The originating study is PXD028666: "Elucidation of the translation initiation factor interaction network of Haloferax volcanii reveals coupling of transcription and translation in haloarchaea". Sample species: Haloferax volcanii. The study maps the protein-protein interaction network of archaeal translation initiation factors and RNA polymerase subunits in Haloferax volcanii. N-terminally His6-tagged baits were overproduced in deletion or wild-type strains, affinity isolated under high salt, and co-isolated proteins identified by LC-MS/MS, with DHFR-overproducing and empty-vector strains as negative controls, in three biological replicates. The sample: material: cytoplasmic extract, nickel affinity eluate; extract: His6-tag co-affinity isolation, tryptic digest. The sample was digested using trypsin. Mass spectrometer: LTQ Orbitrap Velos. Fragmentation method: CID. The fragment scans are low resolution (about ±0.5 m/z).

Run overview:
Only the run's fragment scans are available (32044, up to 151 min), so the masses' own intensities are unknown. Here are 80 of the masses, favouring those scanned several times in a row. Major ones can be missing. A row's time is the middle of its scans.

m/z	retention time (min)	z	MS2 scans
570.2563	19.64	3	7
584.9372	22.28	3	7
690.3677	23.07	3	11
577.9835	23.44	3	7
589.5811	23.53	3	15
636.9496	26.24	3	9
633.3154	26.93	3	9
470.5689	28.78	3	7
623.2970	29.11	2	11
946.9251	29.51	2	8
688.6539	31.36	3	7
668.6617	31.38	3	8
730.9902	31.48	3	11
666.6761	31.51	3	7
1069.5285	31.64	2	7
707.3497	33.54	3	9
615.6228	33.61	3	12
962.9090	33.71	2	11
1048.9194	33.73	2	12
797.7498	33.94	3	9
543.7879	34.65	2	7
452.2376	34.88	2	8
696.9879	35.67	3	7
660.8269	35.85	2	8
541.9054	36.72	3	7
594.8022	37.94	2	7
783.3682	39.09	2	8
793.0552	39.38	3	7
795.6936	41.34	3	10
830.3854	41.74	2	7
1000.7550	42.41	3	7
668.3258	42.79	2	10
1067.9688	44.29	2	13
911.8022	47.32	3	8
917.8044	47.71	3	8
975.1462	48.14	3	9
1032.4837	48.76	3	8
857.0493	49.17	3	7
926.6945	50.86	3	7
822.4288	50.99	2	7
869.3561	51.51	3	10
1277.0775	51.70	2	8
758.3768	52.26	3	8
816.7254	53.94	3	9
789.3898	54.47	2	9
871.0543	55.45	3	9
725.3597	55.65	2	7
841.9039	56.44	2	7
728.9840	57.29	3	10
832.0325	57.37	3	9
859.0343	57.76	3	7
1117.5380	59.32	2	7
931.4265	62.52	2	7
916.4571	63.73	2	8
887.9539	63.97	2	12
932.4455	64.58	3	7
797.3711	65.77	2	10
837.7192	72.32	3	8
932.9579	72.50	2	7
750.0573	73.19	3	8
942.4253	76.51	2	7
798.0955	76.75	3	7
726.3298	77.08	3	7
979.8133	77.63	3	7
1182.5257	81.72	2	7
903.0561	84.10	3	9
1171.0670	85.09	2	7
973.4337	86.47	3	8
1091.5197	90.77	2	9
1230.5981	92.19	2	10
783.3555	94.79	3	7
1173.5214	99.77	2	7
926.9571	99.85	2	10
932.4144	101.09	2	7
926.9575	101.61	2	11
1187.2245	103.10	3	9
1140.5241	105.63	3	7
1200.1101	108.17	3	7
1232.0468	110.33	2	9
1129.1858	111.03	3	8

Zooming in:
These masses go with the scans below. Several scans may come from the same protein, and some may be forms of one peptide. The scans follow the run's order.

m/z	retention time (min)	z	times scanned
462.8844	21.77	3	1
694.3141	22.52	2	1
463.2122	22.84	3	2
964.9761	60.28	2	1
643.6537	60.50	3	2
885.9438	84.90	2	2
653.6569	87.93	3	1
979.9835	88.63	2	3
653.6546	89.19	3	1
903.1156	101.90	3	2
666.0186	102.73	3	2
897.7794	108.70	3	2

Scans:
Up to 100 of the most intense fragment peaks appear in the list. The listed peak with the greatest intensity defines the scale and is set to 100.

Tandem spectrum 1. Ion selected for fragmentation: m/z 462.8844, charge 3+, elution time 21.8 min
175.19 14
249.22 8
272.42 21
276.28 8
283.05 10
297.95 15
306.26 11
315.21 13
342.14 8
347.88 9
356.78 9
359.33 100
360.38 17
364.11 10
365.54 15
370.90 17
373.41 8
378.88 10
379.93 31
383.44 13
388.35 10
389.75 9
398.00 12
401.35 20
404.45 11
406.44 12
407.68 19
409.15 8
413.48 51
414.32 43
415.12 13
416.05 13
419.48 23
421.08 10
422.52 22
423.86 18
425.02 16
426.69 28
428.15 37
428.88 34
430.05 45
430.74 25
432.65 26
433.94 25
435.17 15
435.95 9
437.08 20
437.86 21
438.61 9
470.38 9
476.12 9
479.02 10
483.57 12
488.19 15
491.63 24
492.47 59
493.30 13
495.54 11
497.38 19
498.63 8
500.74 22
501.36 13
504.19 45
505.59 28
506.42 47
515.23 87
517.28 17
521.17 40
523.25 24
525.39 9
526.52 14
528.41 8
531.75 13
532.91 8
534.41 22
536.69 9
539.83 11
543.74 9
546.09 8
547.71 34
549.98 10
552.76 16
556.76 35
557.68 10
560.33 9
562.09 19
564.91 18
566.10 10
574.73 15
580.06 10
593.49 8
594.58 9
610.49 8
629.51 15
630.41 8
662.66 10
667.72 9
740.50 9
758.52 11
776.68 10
Peak identities:
ion	m/z
y1	175.19
b2	276.28
y3	359.33
y3 iso1	360.38
y7 2+ or b6 2+	379.93
b3	413.48
b4	528.41
y10 2+	556.76
y6 or b5	629.51
y7 or b6	758.52
Call: FQHDTENGVSPR, secure, 99%
Protein: 2-oxoglutarate synthase subunit KorA (FQA18_12820, A0A558G938)

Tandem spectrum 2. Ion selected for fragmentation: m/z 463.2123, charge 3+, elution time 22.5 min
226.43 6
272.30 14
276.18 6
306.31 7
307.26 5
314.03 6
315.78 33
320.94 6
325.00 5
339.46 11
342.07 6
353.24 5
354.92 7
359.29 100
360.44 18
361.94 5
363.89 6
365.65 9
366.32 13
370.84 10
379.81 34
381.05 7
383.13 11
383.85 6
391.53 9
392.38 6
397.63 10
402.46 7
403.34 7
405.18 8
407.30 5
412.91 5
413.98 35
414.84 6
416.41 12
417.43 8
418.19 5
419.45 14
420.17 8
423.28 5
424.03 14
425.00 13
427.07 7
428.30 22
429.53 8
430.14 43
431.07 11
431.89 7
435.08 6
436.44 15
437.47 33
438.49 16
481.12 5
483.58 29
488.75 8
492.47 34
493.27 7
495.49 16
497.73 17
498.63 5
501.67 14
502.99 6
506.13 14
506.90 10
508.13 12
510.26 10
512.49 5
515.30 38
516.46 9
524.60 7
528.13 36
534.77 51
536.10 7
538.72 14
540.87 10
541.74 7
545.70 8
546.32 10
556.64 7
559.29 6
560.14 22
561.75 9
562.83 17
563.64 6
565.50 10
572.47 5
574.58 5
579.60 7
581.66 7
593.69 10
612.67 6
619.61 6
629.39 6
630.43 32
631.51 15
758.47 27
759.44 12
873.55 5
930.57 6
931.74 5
Compared with scan 1, this peptide measures about 0.98 Da heavier. Recurring here: scan 1's b2, b4 and y3.
Peak identities:
ion	m/z
y2	272.30
b2	276.18
y6 2+	315.78
y3	359.29
y3 iso1	360.44
b6 2+	379.81
b7 2+	437.47
b4-H2O	510.26
y5 or b9 2+	515.30
b4	528.13
b5	629.39
y6	630.43
y6 iso1	631.51
b6	758.47
b7	873.55
b8	930.57
Call: FQHDTEN(deam)GVSPR, secure, 98%
Protein: 2-oxoglutarate synthase subunit KorA (FQA18_12820, A0A558G938)

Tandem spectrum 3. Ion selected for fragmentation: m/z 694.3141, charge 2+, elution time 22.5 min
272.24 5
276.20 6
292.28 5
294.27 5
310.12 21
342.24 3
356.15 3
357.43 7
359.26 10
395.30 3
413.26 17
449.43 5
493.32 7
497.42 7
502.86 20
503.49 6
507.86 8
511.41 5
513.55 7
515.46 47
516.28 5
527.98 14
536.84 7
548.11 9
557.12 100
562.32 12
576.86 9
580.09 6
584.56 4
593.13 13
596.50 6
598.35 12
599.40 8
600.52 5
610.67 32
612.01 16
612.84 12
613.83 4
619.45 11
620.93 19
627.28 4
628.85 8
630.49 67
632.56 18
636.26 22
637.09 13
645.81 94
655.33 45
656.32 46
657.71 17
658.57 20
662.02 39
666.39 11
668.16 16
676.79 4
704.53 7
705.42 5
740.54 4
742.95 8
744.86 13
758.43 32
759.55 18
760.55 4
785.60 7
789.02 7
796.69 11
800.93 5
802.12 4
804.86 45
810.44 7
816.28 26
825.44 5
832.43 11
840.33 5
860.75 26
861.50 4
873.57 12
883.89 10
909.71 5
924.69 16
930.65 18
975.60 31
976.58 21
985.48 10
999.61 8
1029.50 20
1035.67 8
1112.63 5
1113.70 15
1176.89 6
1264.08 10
Same neutral mass as scan 2, at another charge and at about the same time. Recurring here: scan 2's b2, b6, b7, b8, y2, y3 and y6.
Peak identities:
ion	m/z
y2	272.24
b2	276.20
y3-NH3	342.24
y3	359.26
b3-H2O	395.30
b3	413.26
y5-H2O	497.42
b4-NH3	511.41
y5	515.46
y5 iso1	516.28
y10 2+	557.12
y11 2+	620.93
y6	630.49
b6-H2O	740.54
b6	758.43
y7	759.55
y7 iso1	760.55
b7	873.57
b8	930.65
y9	975.60
y9 iso1	976.58
b9	1029.50
y10	1112.63
Call: FQHDTEN(deam)GVSPR, secure, 99%
Protein: 2-oxoglutarate synthase subunit KorA (FQA18_12820, A0A558G938)

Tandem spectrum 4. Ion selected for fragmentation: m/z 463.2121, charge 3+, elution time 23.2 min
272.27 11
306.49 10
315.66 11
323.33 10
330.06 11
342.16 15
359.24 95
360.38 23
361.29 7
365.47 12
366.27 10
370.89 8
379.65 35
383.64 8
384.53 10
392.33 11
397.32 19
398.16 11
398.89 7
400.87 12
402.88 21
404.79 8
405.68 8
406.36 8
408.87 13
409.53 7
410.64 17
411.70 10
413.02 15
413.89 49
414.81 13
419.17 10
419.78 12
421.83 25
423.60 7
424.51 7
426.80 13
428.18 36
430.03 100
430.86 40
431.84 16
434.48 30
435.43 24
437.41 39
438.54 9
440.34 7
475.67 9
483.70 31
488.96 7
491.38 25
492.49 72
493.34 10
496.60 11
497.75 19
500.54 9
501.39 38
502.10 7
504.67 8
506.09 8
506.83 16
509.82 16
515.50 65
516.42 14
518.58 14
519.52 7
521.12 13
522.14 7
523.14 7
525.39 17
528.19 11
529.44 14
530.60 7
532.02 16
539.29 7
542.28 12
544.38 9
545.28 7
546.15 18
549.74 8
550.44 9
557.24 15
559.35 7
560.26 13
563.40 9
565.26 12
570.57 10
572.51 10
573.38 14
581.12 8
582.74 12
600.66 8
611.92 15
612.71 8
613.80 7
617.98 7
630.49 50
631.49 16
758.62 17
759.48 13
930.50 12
Same precursor as scan 2. Shared peaks include that scan's b6 2+, b7 2+, b8, y2, y3 and y6.
Peak identities:
ion	m/z
y2	272.27
y3	359.24
y3 iso1	360.38
b6 2+	379.65
b7 2+	437.41
y4-H2O	440.34
y5 or b9 2+	515.50
y10 2+	557.24
y6	630.49
y6 iso1	631.49
b8	930.50
Call: FQHDTEN(deam)GVSPR, probable, 90%
Protein: 2-oxoglutarate synthase subunit KorA (FQA18_12820, A0A558G938)

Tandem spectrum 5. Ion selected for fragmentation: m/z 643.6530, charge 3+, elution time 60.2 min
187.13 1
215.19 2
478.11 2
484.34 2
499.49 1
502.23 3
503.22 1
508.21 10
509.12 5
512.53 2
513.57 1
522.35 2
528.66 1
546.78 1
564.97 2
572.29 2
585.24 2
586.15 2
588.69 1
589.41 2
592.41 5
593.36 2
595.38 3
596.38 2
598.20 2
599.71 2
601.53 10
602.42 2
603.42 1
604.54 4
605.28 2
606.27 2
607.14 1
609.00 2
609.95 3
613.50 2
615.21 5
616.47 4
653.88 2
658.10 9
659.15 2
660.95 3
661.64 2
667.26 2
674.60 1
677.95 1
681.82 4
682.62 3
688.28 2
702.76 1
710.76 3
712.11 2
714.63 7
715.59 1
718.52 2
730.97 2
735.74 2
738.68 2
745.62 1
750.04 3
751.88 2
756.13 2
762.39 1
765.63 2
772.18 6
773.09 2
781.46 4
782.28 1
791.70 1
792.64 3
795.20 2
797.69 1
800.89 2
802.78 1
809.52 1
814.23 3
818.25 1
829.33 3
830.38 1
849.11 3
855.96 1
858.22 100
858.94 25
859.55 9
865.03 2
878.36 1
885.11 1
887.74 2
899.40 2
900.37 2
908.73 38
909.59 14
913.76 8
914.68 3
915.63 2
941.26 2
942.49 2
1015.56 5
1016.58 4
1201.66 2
Peak identities:
ion	m/z
b2	215.19
b5	502.23
y9 2+	508.21
y11 2+	601.53
b6	615.21
y12 2+	658.10
y13 2+	714.63
y14 2+	772.18
b15 2+	792.64
y16 2+	858.22
y17 2+	908.73
y9	1015.56
y11	1201.66
Call: ITGDDIIGEPDDVENAKK, secure, 99%
Protein: Aldo/keto reductase (JK351_10280, A0A8T5C2H6)

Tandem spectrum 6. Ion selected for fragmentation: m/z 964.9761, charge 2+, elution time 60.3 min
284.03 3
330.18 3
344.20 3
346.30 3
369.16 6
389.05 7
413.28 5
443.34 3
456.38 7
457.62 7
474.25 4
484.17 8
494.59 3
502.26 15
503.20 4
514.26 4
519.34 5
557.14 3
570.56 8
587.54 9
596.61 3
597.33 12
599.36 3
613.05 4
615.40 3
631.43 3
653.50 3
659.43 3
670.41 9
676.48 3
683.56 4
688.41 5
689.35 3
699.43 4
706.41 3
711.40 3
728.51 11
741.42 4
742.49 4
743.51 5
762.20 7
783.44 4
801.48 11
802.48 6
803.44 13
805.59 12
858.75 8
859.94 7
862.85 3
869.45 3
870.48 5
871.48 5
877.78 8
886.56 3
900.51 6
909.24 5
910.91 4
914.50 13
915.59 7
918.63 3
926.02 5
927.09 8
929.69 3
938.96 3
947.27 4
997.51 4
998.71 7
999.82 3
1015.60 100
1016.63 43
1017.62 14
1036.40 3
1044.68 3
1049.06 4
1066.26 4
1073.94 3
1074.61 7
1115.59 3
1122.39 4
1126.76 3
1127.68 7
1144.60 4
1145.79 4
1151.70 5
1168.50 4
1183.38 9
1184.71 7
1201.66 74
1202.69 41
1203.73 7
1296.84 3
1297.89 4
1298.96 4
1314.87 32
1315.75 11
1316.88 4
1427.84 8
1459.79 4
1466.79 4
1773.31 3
Same neutral mass as scan 5, in a different charge state and at about the same time. Shared peaks include scan 5's b5, b6, y9 and y11.
Peak identities:
ion	m/z
y3	346.30
b4-H2O	369.16
y4-NH3	443.34
a5	474.25
b5-H2O	484.17
b5	502.26
b5 iso1	503.20
b6-H2O	597.33
b6	615.40
y6-H2O	670.41
y6	688.41
y6 iso1	689.35
b7	728.51
y7	803.44
a9	886.56
y8-H2O	900.51
b9	914.50
b9 iso1	915.59
y8	918.63
y9-H2O	997.51
y9	1015.60
y9 iso1	1016.63
y10-NH3	1127.68
y10	1144.60
y11-NH3	1184.71
y11	1201.66
y11 iso1	1202.69
y12	1314.87
y12 iso1	1315.75
y13	1427.84
Call: ITGDDIIGEPDDVENAKK, secure, 99%
Protein: Aldo/keto reductase (JK351_10280, A0A8T5C2H6)

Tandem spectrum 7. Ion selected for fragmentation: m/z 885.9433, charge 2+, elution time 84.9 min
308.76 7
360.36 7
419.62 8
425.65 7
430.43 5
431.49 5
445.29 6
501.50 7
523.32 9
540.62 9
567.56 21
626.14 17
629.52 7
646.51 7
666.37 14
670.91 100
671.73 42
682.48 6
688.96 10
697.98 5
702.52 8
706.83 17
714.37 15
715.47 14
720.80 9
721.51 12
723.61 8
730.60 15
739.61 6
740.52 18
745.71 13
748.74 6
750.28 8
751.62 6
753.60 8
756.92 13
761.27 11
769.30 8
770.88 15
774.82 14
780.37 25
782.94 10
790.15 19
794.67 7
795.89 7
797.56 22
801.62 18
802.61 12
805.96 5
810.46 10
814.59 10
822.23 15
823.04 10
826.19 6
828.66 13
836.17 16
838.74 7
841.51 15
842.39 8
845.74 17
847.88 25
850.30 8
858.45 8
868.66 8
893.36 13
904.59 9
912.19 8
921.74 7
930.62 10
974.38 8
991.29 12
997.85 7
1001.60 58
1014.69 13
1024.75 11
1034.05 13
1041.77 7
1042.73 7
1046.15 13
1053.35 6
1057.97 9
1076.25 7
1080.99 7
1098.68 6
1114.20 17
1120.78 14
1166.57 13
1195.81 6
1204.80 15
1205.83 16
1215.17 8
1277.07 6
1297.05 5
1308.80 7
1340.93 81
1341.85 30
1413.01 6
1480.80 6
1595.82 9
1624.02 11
Peak identities:
ion	m/z
b3	360.36
y8 2+	501.50
y4 or b6-H2O	567.56
y12 2+	670.91
b7-NH3	682.48
y13 2+	706.83
y5	730.60
b8-NH3	753.60
y6	801.62
y6 iso1	802.61
b9	841.51
b9 iso1	842.39
y7	930.62
y8	1001.60
b11-NH3	1024.75
b11	1041.77
b12	1204.80
y12	1340.93
y12 iso1	1341.85
Call: IVFAPGNAAEAYYQTR, probable, 90%
Protein: 2-oxoglutarate synthase subunit KorA (FQA18_12820, A0A558G938)

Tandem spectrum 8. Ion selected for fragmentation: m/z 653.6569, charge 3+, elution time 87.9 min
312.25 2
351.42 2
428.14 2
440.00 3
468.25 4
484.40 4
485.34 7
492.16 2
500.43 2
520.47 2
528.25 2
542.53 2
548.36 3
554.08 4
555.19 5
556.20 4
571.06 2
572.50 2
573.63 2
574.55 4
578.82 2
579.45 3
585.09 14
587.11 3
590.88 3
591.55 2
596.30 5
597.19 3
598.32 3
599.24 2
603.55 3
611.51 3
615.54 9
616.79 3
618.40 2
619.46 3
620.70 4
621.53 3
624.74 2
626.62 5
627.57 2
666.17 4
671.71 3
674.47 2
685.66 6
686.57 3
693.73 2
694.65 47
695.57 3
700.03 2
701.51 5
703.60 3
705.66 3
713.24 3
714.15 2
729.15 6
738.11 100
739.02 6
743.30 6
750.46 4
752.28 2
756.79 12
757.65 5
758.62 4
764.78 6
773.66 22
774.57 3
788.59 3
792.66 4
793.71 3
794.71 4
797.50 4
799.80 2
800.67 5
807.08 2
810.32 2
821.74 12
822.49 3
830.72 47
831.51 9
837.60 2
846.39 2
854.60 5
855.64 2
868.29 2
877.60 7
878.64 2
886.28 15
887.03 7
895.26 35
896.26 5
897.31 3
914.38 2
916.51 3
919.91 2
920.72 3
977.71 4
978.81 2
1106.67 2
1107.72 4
Peak identities:
ion	m/z
b5	485.34
b6	572.50
y11 2+	615.54
y13 2+	694.65
y14 2+	738.11
y15 2+	773.66
y7	797.50
y16-H2O 2+	821.74
y16 2+	830.72
y8	854.60
y8 iso1	855.64
b9	877.60
b9 iso1	878.64
y17-H2O 2+	886.28
y17 2+	895.26
Call: GLENASGTFDIGGDLTVHR, secure, 99%
Protein: Aldo/keto reductase (JK351_10280, A0A8T5C2H6)

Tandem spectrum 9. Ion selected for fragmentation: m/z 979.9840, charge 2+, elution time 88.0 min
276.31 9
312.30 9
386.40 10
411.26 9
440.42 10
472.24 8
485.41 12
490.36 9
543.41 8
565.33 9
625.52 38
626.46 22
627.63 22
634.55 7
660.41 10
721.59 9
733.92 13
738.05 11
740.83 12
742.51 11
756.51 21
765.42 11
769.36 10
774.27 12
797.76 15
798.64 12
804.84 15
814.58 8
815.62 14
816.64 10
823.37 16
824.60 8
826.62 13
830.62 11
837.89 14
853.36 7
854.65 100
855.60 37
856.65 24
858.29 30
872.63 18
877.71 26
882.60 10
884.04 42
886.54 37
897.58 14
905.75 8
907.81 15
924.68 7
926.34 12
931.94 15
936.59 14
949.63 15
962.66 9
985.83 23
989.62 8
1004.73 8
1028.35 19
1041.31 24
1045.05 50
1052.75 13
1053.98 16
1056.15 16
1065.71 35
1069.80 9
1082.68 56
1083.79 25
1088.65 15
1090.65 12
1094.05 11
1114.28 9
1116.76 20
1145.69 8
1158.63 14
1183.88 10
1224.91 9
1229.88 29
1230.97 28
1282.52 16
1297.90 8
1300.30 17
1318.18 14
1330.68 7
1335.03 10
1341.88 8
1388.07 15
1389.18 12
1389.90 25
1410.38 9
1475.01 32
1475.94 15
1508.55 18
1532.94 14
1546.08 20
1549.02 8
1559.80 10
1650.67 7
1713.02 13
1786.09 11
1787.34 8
The same neutral mass as scan 8, in a different charge state and at about the same time. Shared peaks include scan 8's b5, b9, y7, y8, y14 2+ and y16 2+.
Peak identities:
ion	m/z
y2	312.30
a4	386.40
y3	411.26
b5	485.41
y5	625.52
y14 2+	738.05
y6	740.83
y7	797.76
y16 2+	830.62
y8	854.65
y8 iso1	855.60
b9	877.71
y10-NH3	1065.71
y10	1082.68
y10 iso1	1083.79
b11-NH3	1088.65
b12-NH3	1145.69
y11	1229.88
y11 iso1	1230.97
y12	1330.68
y13	1388.07
y13 iso1	1389.18
y14	1475.01
y14 iso1	1475.94
y15	1546.08
b16	1549.02
Call: GLENASGTFDIGGDLTVHR, secure, 99%
Protein: Aldo/keto reductase (JK351_10280, A0A8T5C2H6)

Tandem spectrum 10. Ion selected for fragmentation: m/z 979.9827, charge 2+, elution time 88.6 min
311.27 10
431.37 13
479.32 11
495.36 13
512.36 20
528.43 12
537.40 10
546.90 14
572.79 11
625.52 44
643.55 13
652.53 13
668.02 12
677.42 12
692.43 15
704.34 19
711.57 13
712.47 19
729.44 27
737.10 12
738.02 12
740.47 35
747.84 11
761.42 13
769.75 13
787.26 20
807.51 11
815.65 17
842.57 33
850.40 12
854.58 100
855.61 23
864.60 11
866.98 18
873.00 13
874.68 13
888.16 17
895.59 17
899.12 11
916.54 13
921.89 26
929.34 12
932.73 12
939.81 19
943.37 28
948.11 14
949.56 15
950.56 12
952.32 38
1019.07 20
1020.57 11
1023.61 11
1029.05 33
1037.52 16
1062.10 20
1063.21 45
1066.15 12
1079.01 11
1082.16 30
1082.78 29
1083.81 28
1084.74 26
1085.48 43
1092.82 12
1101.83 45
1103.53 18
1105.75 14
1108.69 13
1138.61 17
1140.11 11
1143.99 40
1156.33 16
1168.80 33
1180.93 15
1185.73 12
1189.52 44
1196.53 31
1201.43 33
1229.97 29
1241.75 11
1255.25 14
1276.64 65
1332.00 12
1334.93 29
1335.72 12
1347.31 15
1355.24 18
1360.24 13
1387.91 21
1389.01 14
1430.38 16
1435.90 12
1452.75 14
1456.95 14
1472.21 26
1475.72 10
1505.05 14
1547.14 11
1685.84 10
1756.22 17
The same precursor as scan 9. The peaks in common include scan 9's y5, y6, y8, y10 and y13.
Peak identities:
ion	m/z
y4-NH3	495.36
y4	512.36
y5	625.52
b8-H2O	712.47
y6	740.47
y8	854.58
y8 iso1	855.61
y10	1082.78
b11	1105.75
y13	1387.91
y13 iso1	1389.01
Call: GLENASGTFDIGGDLTVHR, probable, 90%
Protein: Aldo/keto reductase (JK351_10280, A0A8T5C2H6)

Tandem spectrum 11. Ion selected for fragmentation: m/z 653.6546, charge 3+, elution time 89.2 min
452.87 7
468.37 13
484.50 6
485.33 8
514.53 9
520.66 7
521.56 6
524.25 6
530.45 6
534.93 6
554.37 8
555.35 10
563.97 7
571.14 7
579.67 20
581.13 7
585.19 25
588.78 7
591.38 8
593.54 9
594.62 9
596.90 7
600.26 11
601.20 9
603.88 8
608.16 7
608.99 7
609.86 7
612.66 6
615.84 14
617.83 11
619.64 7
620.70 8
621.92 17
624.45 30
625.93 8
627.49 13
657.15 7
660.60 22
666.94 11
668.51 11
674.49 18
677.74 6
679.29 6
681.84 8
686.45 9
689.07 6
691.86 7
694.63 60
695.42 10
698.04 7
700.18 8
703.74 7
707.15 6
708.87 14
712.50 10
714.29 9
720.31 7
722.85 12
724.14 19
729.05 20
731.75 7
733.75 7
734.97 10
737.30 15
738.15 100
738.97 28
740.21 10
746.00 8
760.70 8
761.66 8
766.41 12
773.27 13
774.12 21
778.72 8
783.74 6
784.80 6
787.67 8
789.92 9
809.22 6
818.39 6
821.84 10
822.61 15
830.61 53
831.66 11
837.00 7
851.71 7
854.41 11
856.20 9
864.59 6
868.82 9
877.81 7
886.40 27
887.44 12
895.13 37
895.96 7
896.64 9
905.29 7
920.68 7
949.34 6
Same precursor as scan 8. Shared peaks include scan 8's b5, y8, y13 2+, y14 2+, y16 2+ and y17 2+.
Peak identities:
ion	m/z
b5	485.33
y13 2+	694.63
y14 2+	738.15
y16 2+	830.61
y8	854.41
y17 2+	895.13
Call: GLENASGTFDIGGDLTVHR, probable, 95%
Protein: Aldo/keto reductase (JK351_10280, A0A8T5C2H6)

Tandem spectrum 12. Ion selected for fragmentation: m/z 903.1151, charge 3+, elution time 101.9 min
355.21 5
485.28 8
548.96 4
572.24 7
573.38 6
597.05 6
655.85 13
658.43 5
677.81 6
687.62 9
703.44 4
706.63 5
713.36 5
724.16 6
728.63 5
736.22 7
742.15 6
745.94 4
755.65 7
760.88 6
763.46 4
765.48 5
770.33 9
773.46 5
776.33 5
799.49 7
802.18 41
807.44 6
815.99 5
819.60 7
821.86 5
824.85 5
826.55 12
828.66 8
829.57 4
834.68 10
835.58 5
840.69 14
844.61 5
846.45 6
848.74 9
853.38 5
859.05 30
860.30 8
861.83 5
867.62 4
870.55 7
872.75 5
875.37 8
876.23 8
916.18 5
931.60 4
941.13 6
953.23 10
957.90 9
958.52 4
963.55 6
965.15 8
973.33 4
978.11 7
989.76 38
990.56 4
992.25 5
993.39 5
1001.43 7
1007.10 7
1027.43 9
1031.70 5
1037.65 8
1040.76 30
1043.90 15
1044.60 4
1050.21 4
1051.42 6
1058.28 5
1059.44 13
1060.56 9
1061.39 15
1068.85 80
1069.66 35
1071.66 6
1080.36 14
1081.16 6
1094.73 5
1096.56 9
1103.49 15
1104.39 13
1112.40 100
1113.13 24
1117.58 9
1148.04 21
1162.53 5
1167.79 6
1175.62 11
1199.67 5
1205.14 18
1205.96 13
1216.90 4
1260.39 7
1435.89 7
Compared with scan 8, this peptide measures about 748.37 Da heavier. Recurring here: scan 8's b5 and b6. Moved by the same mass, divided by the ion's charge: scan 8's y11 2+ to 989.76 (y18 2+ here), y13 2+ to 1068.85 (y20 2+ here), y14 2+ to 1112.40 (y21 2+ here), y15 2+ to 1148.04 (y22 2+ here).
Peak identities:
ion	m/z
b5	485.28
b6	572.24
y12 2+	687.62
y14 2+	773.46
y15 2+	802.18
y17 2+	916.18
y18 2+	989.76
b20 2+	1027.43
y20 2+	1068.85
y21 2+	1112.40
y22 2+	1148.04
b12	1162.53
Call: GLENASGTFDIGGDLTVHRLGFGAM(ox)R, secure, 98%
Protein: Aldo/keto reductase (JK351_10280, A0A8T5C2H6)

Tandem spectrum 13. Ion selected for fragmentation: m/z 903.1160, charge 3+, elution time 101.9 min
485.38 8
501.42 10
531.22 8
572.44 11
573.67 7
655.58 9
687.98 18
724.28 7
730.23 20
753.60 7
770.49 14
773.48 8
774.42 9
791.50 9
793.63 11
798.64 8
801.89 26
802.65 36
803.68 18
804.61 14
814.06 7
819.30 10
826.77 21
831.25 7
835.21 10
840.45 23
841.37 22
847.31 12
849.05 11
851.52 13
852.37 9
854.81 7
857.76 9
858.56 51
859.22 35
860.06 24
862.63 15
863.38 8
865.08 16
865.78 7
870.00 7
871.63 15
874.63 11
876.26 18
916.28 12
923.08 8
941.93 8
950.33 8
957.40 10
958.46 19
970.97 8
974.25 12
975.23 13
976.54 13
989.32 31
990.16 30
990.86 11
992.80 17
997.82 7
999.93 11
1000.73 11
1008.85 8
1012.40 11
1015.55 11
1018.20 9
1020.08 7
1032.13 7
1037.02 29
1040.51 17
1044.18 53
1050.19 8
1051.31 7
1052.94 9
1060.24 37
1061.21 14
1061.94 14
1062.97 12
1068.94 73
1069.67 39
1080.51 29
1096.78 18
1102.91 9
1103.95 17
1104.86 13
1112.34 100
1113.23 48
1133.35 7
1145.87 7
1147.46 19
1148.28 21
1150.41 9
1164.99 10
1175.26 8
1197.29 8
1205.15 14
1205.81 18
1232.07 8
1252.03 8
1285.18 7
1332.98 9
Same precursor as scan 12 and at about the same time. Recurring here: that scan's b5, y14 2+, y15 2+, y17 2+, y18 2+, y20 2+ and y21 2+.
Peak identities:
ion	m/z
b5	485.38
b15 2+	724.28
b8	730.23
y14 2+	773.48
y15 2+	801.89
y16 2+	858.56
y17 2+	916.28
b19 2+	970.97
y18 2+	989.32
y20 2+	1068.94
y21 2+	1112.34
Call: GLENASGTFDIGGDLTVHRLGFGAM(ox)R, probable, 90%
Protein: Aldo/keto reductase (JK351_10280, A0A8T5C2H6)

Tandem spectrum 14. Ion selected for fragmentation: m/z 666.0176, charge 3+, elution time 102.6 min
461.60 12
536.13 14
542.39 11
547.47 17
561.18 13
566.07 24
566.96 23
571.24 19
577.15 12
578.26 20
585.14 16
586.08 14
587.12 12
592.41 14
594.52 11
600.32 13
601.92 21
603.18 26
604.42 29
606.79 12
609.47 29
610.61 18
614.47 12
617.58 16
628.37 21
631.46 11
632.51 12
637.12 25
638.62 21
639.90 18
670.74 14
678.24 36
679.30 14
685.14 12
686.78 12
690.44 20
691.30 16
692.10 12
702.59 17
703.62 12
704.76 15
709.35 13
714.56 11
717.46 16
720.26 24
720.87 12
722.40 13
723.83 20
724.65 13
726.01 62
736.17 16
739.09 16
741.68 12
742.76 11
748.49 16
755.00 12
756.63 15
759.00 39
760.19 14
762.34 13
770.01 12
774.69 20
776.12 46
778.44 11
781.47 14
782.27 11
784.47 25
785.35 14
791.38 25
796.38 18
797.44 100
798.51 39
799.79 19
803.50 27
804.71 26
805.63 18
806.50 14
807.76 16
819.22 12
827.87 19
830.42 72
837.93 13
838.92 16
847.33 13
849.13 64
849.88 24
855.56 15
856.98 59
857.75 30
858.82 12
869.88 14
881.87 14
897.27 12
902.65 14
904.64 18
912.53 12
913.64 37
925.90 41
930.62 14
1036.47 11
Peak identities:
ion	m/z
y5	547.47
b6 or y12 2+	628.37
y6	678.24
y6 iso1	679.30
b9	855.56
y16 2+	856.98
y17 2+	913.64
b18 2+	925.90
Call: GLISKELGGYGDQMSSLLK, probable, 85%; alternatively something unlisted, outside chance, 15%
Protein: 2-oxoglutarate synthase subunit KorA (FQA18_12820, A0A558G938)

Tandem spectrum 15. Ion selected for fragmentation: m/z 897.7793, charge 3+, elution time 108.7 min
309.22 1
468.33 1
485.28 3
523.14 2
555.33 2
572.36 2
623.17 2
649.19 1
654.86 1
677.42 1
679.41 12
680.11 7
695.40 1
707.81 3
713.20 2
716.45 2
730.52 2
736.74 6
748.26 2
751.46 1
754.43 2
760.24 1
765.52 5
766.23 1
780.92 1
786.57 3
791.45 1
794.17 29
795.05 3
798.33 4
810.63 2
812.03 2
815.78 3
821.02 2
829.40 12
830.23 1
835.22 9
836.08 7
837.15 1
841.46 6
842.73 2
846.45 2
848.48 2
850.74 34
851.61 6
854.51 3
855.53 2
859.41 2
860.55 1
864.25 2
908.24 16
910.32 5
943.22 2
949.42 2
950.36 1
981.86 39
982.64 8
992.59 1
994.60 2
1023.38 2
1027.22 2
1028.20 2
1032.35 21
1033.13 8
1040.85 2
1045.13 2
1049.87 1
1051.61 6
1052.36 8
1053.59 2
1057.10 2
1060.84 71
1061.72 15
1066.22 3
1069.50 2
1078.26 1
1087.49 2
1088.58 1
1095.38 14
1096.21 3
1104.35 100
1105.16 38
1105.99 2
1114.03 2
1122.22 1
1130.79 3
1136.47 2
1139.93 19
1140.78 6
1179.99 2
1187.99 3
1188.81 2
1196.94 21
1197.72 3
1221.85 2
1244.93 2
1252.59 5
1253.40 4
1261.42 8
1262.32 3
Against scan 12, the neutral mass is about 16.01 Da lighter. Recurring here: that scan's b5. Shifted by that mass, divided by the ion's charge: that scan's y12 2+ to 679.41, y14 2+ to 765.52, y15 2+ to 794.17, y17 2+ to 908.24, y18 2+ to 981.86.
Peak identities:
ion	m/z
b5	485.28
y12 2+	679.41
y14 2+	765.52
y15 2+	794.17
y24-H2O 3+	835.22
y16 2+	850.74
y17 2+	908.24
y18 2+	981.86
y19 2+	1032.35
y20-NH3 2+	1052.36
y20 2+	1060.84
y21-H2O 2+ or y21-NH3 2+	1095.38
y21 2+	1104.35
y22 2+	1139.93
y23 2+	1196.94
Call: GLENASGTFDIGGDLTVHRLGFGAMR, secure, 99%
Protein: Aldo/keto reductase (JK351_10280, A0A8T5C2H6)

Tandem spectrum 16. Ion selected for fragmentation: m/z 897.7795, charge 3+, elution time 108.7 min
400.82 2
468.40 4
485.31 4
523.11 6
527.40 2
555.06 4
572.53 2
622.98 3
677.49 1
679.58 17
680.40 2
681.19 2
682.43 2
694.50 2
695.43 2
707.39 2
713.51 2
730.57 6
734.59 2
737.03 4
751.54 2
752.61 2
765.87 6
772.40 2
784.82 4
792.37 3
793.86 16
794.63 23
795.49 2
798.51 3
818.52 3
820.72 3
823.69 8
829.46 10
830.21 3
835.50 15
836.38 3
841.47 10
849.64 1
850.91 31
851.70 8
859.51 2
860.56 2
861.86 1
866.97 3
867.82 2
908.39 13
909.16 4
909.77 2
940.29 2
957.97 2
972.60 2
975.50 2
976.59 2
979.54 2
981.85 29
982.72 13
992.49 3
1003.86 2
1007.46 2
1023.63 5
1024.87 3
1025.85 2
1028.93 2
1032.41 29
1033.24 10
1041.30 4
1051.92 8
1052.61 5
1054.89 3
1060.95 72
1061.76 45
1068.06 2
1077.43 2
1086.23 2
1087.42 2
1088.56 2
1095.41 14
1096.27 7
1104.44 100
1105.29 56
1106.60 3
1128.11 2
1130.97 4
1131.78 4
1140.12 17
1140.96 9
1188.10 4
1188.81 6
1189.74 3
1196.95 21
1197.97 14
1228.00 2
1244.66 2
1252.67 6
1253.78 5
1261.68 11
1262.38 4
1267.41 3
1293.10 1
The same precursor as scan 15 and at about the same time. Recurring here: that scan's y15 2+, y16 2+, y17 2+, y18 2+, y19 2+, y20 2+, y21 2+ and y23 2+.
Peak identities:
ion	m/z
b5	485.31
y12 2+ or b20-H2O 3+	679.58
y13 2+	737.03
y15 2+	793.86
y24 3+ or y16-H2O 2+	841.47
y16 2+	850.91
y17 2+	908.39
y18 2+	981.85
b10	992.49
y19 2+	1032.41
y20 2+	1060.95
y21 2+	1104.44
y23 2+	1196.95
y11	1244.66
Call: GLENASGTFDIGGDLTVHRLGFGAMR, secure, 99%
Protein: Aldo/keto reductase (JK351_10280, A0A8T5C2H6)

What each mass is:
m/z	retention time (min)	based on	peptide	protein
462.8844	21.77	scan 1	FQHDTENGVSPR	2-oxoglutarate synthase subunit KorA (A0A558G938)
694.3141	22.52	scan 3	FQHDTEN(deam)GVSPR	2-oxoglutarate synthase subunit KorA (A0A558G938)
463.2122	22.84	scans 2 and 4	FQHDTEN(deam)GVSPR	2-oxoglutarate synthase subunit KorA (A0A558G938)
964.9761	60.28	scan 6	ITGDDIIGEPDDVENAKK	Aldo/keto reductase (A0A8T5C2H6)
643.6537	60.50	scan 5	ITGDDIIGEPDDVENAKK	Aldo/keto reductase (A0A8T5C2H6)
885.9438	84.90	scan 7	IVFAPGNAAEAYYQTR	2-oxoglutarate synthase subunit KorA (A0A558G938)
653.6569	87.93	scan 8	GLENASGTFDIGGDLTVHR	Aldo/keto reductase (A0A8T5C2H6)
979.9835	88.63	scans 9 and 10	GLENASGTFDIGGDLTVHR	Aldo/keto reductase (A0A8T5C2H6)
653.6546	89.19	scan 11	GLENASGTFDIGGDLTVHR	Aldo/keto reductase (A0A8T5C2H6)
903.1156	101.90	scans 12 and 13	GLENASGTFDIGGDLTVHRLGFGAM(ox)R	Aldo/keto reductase (A0A8T5C2H6)
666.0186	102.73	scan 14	GLISKELGGYGDQMSSLLK	2-oxoglutarate synthase subunit KorA (A0A558G938)
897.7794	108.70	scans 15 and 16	GLENASGTFDIGGDLTVHRLGFGAMR	Aldo/keto reductase (A0A8T5C2H6)

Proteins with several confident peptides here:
- Scans 1, 2, 3, 4, 7 and 14: 3 peptides of 2-oxoglutarate synthase subunit KorA (FQA18_12820, A0A558G938). These scans cover residues 355-370, 434-445 and 575-593 of its 631 residues.
- Scans 5, 6, 8, 9, 10, 11, 12, 13, 15 and 16: 3 peptides of Aldo/keto reductase (JK351_10280, A0A8T5C2H6). These scans cover residues 2-45 of its 281 residues.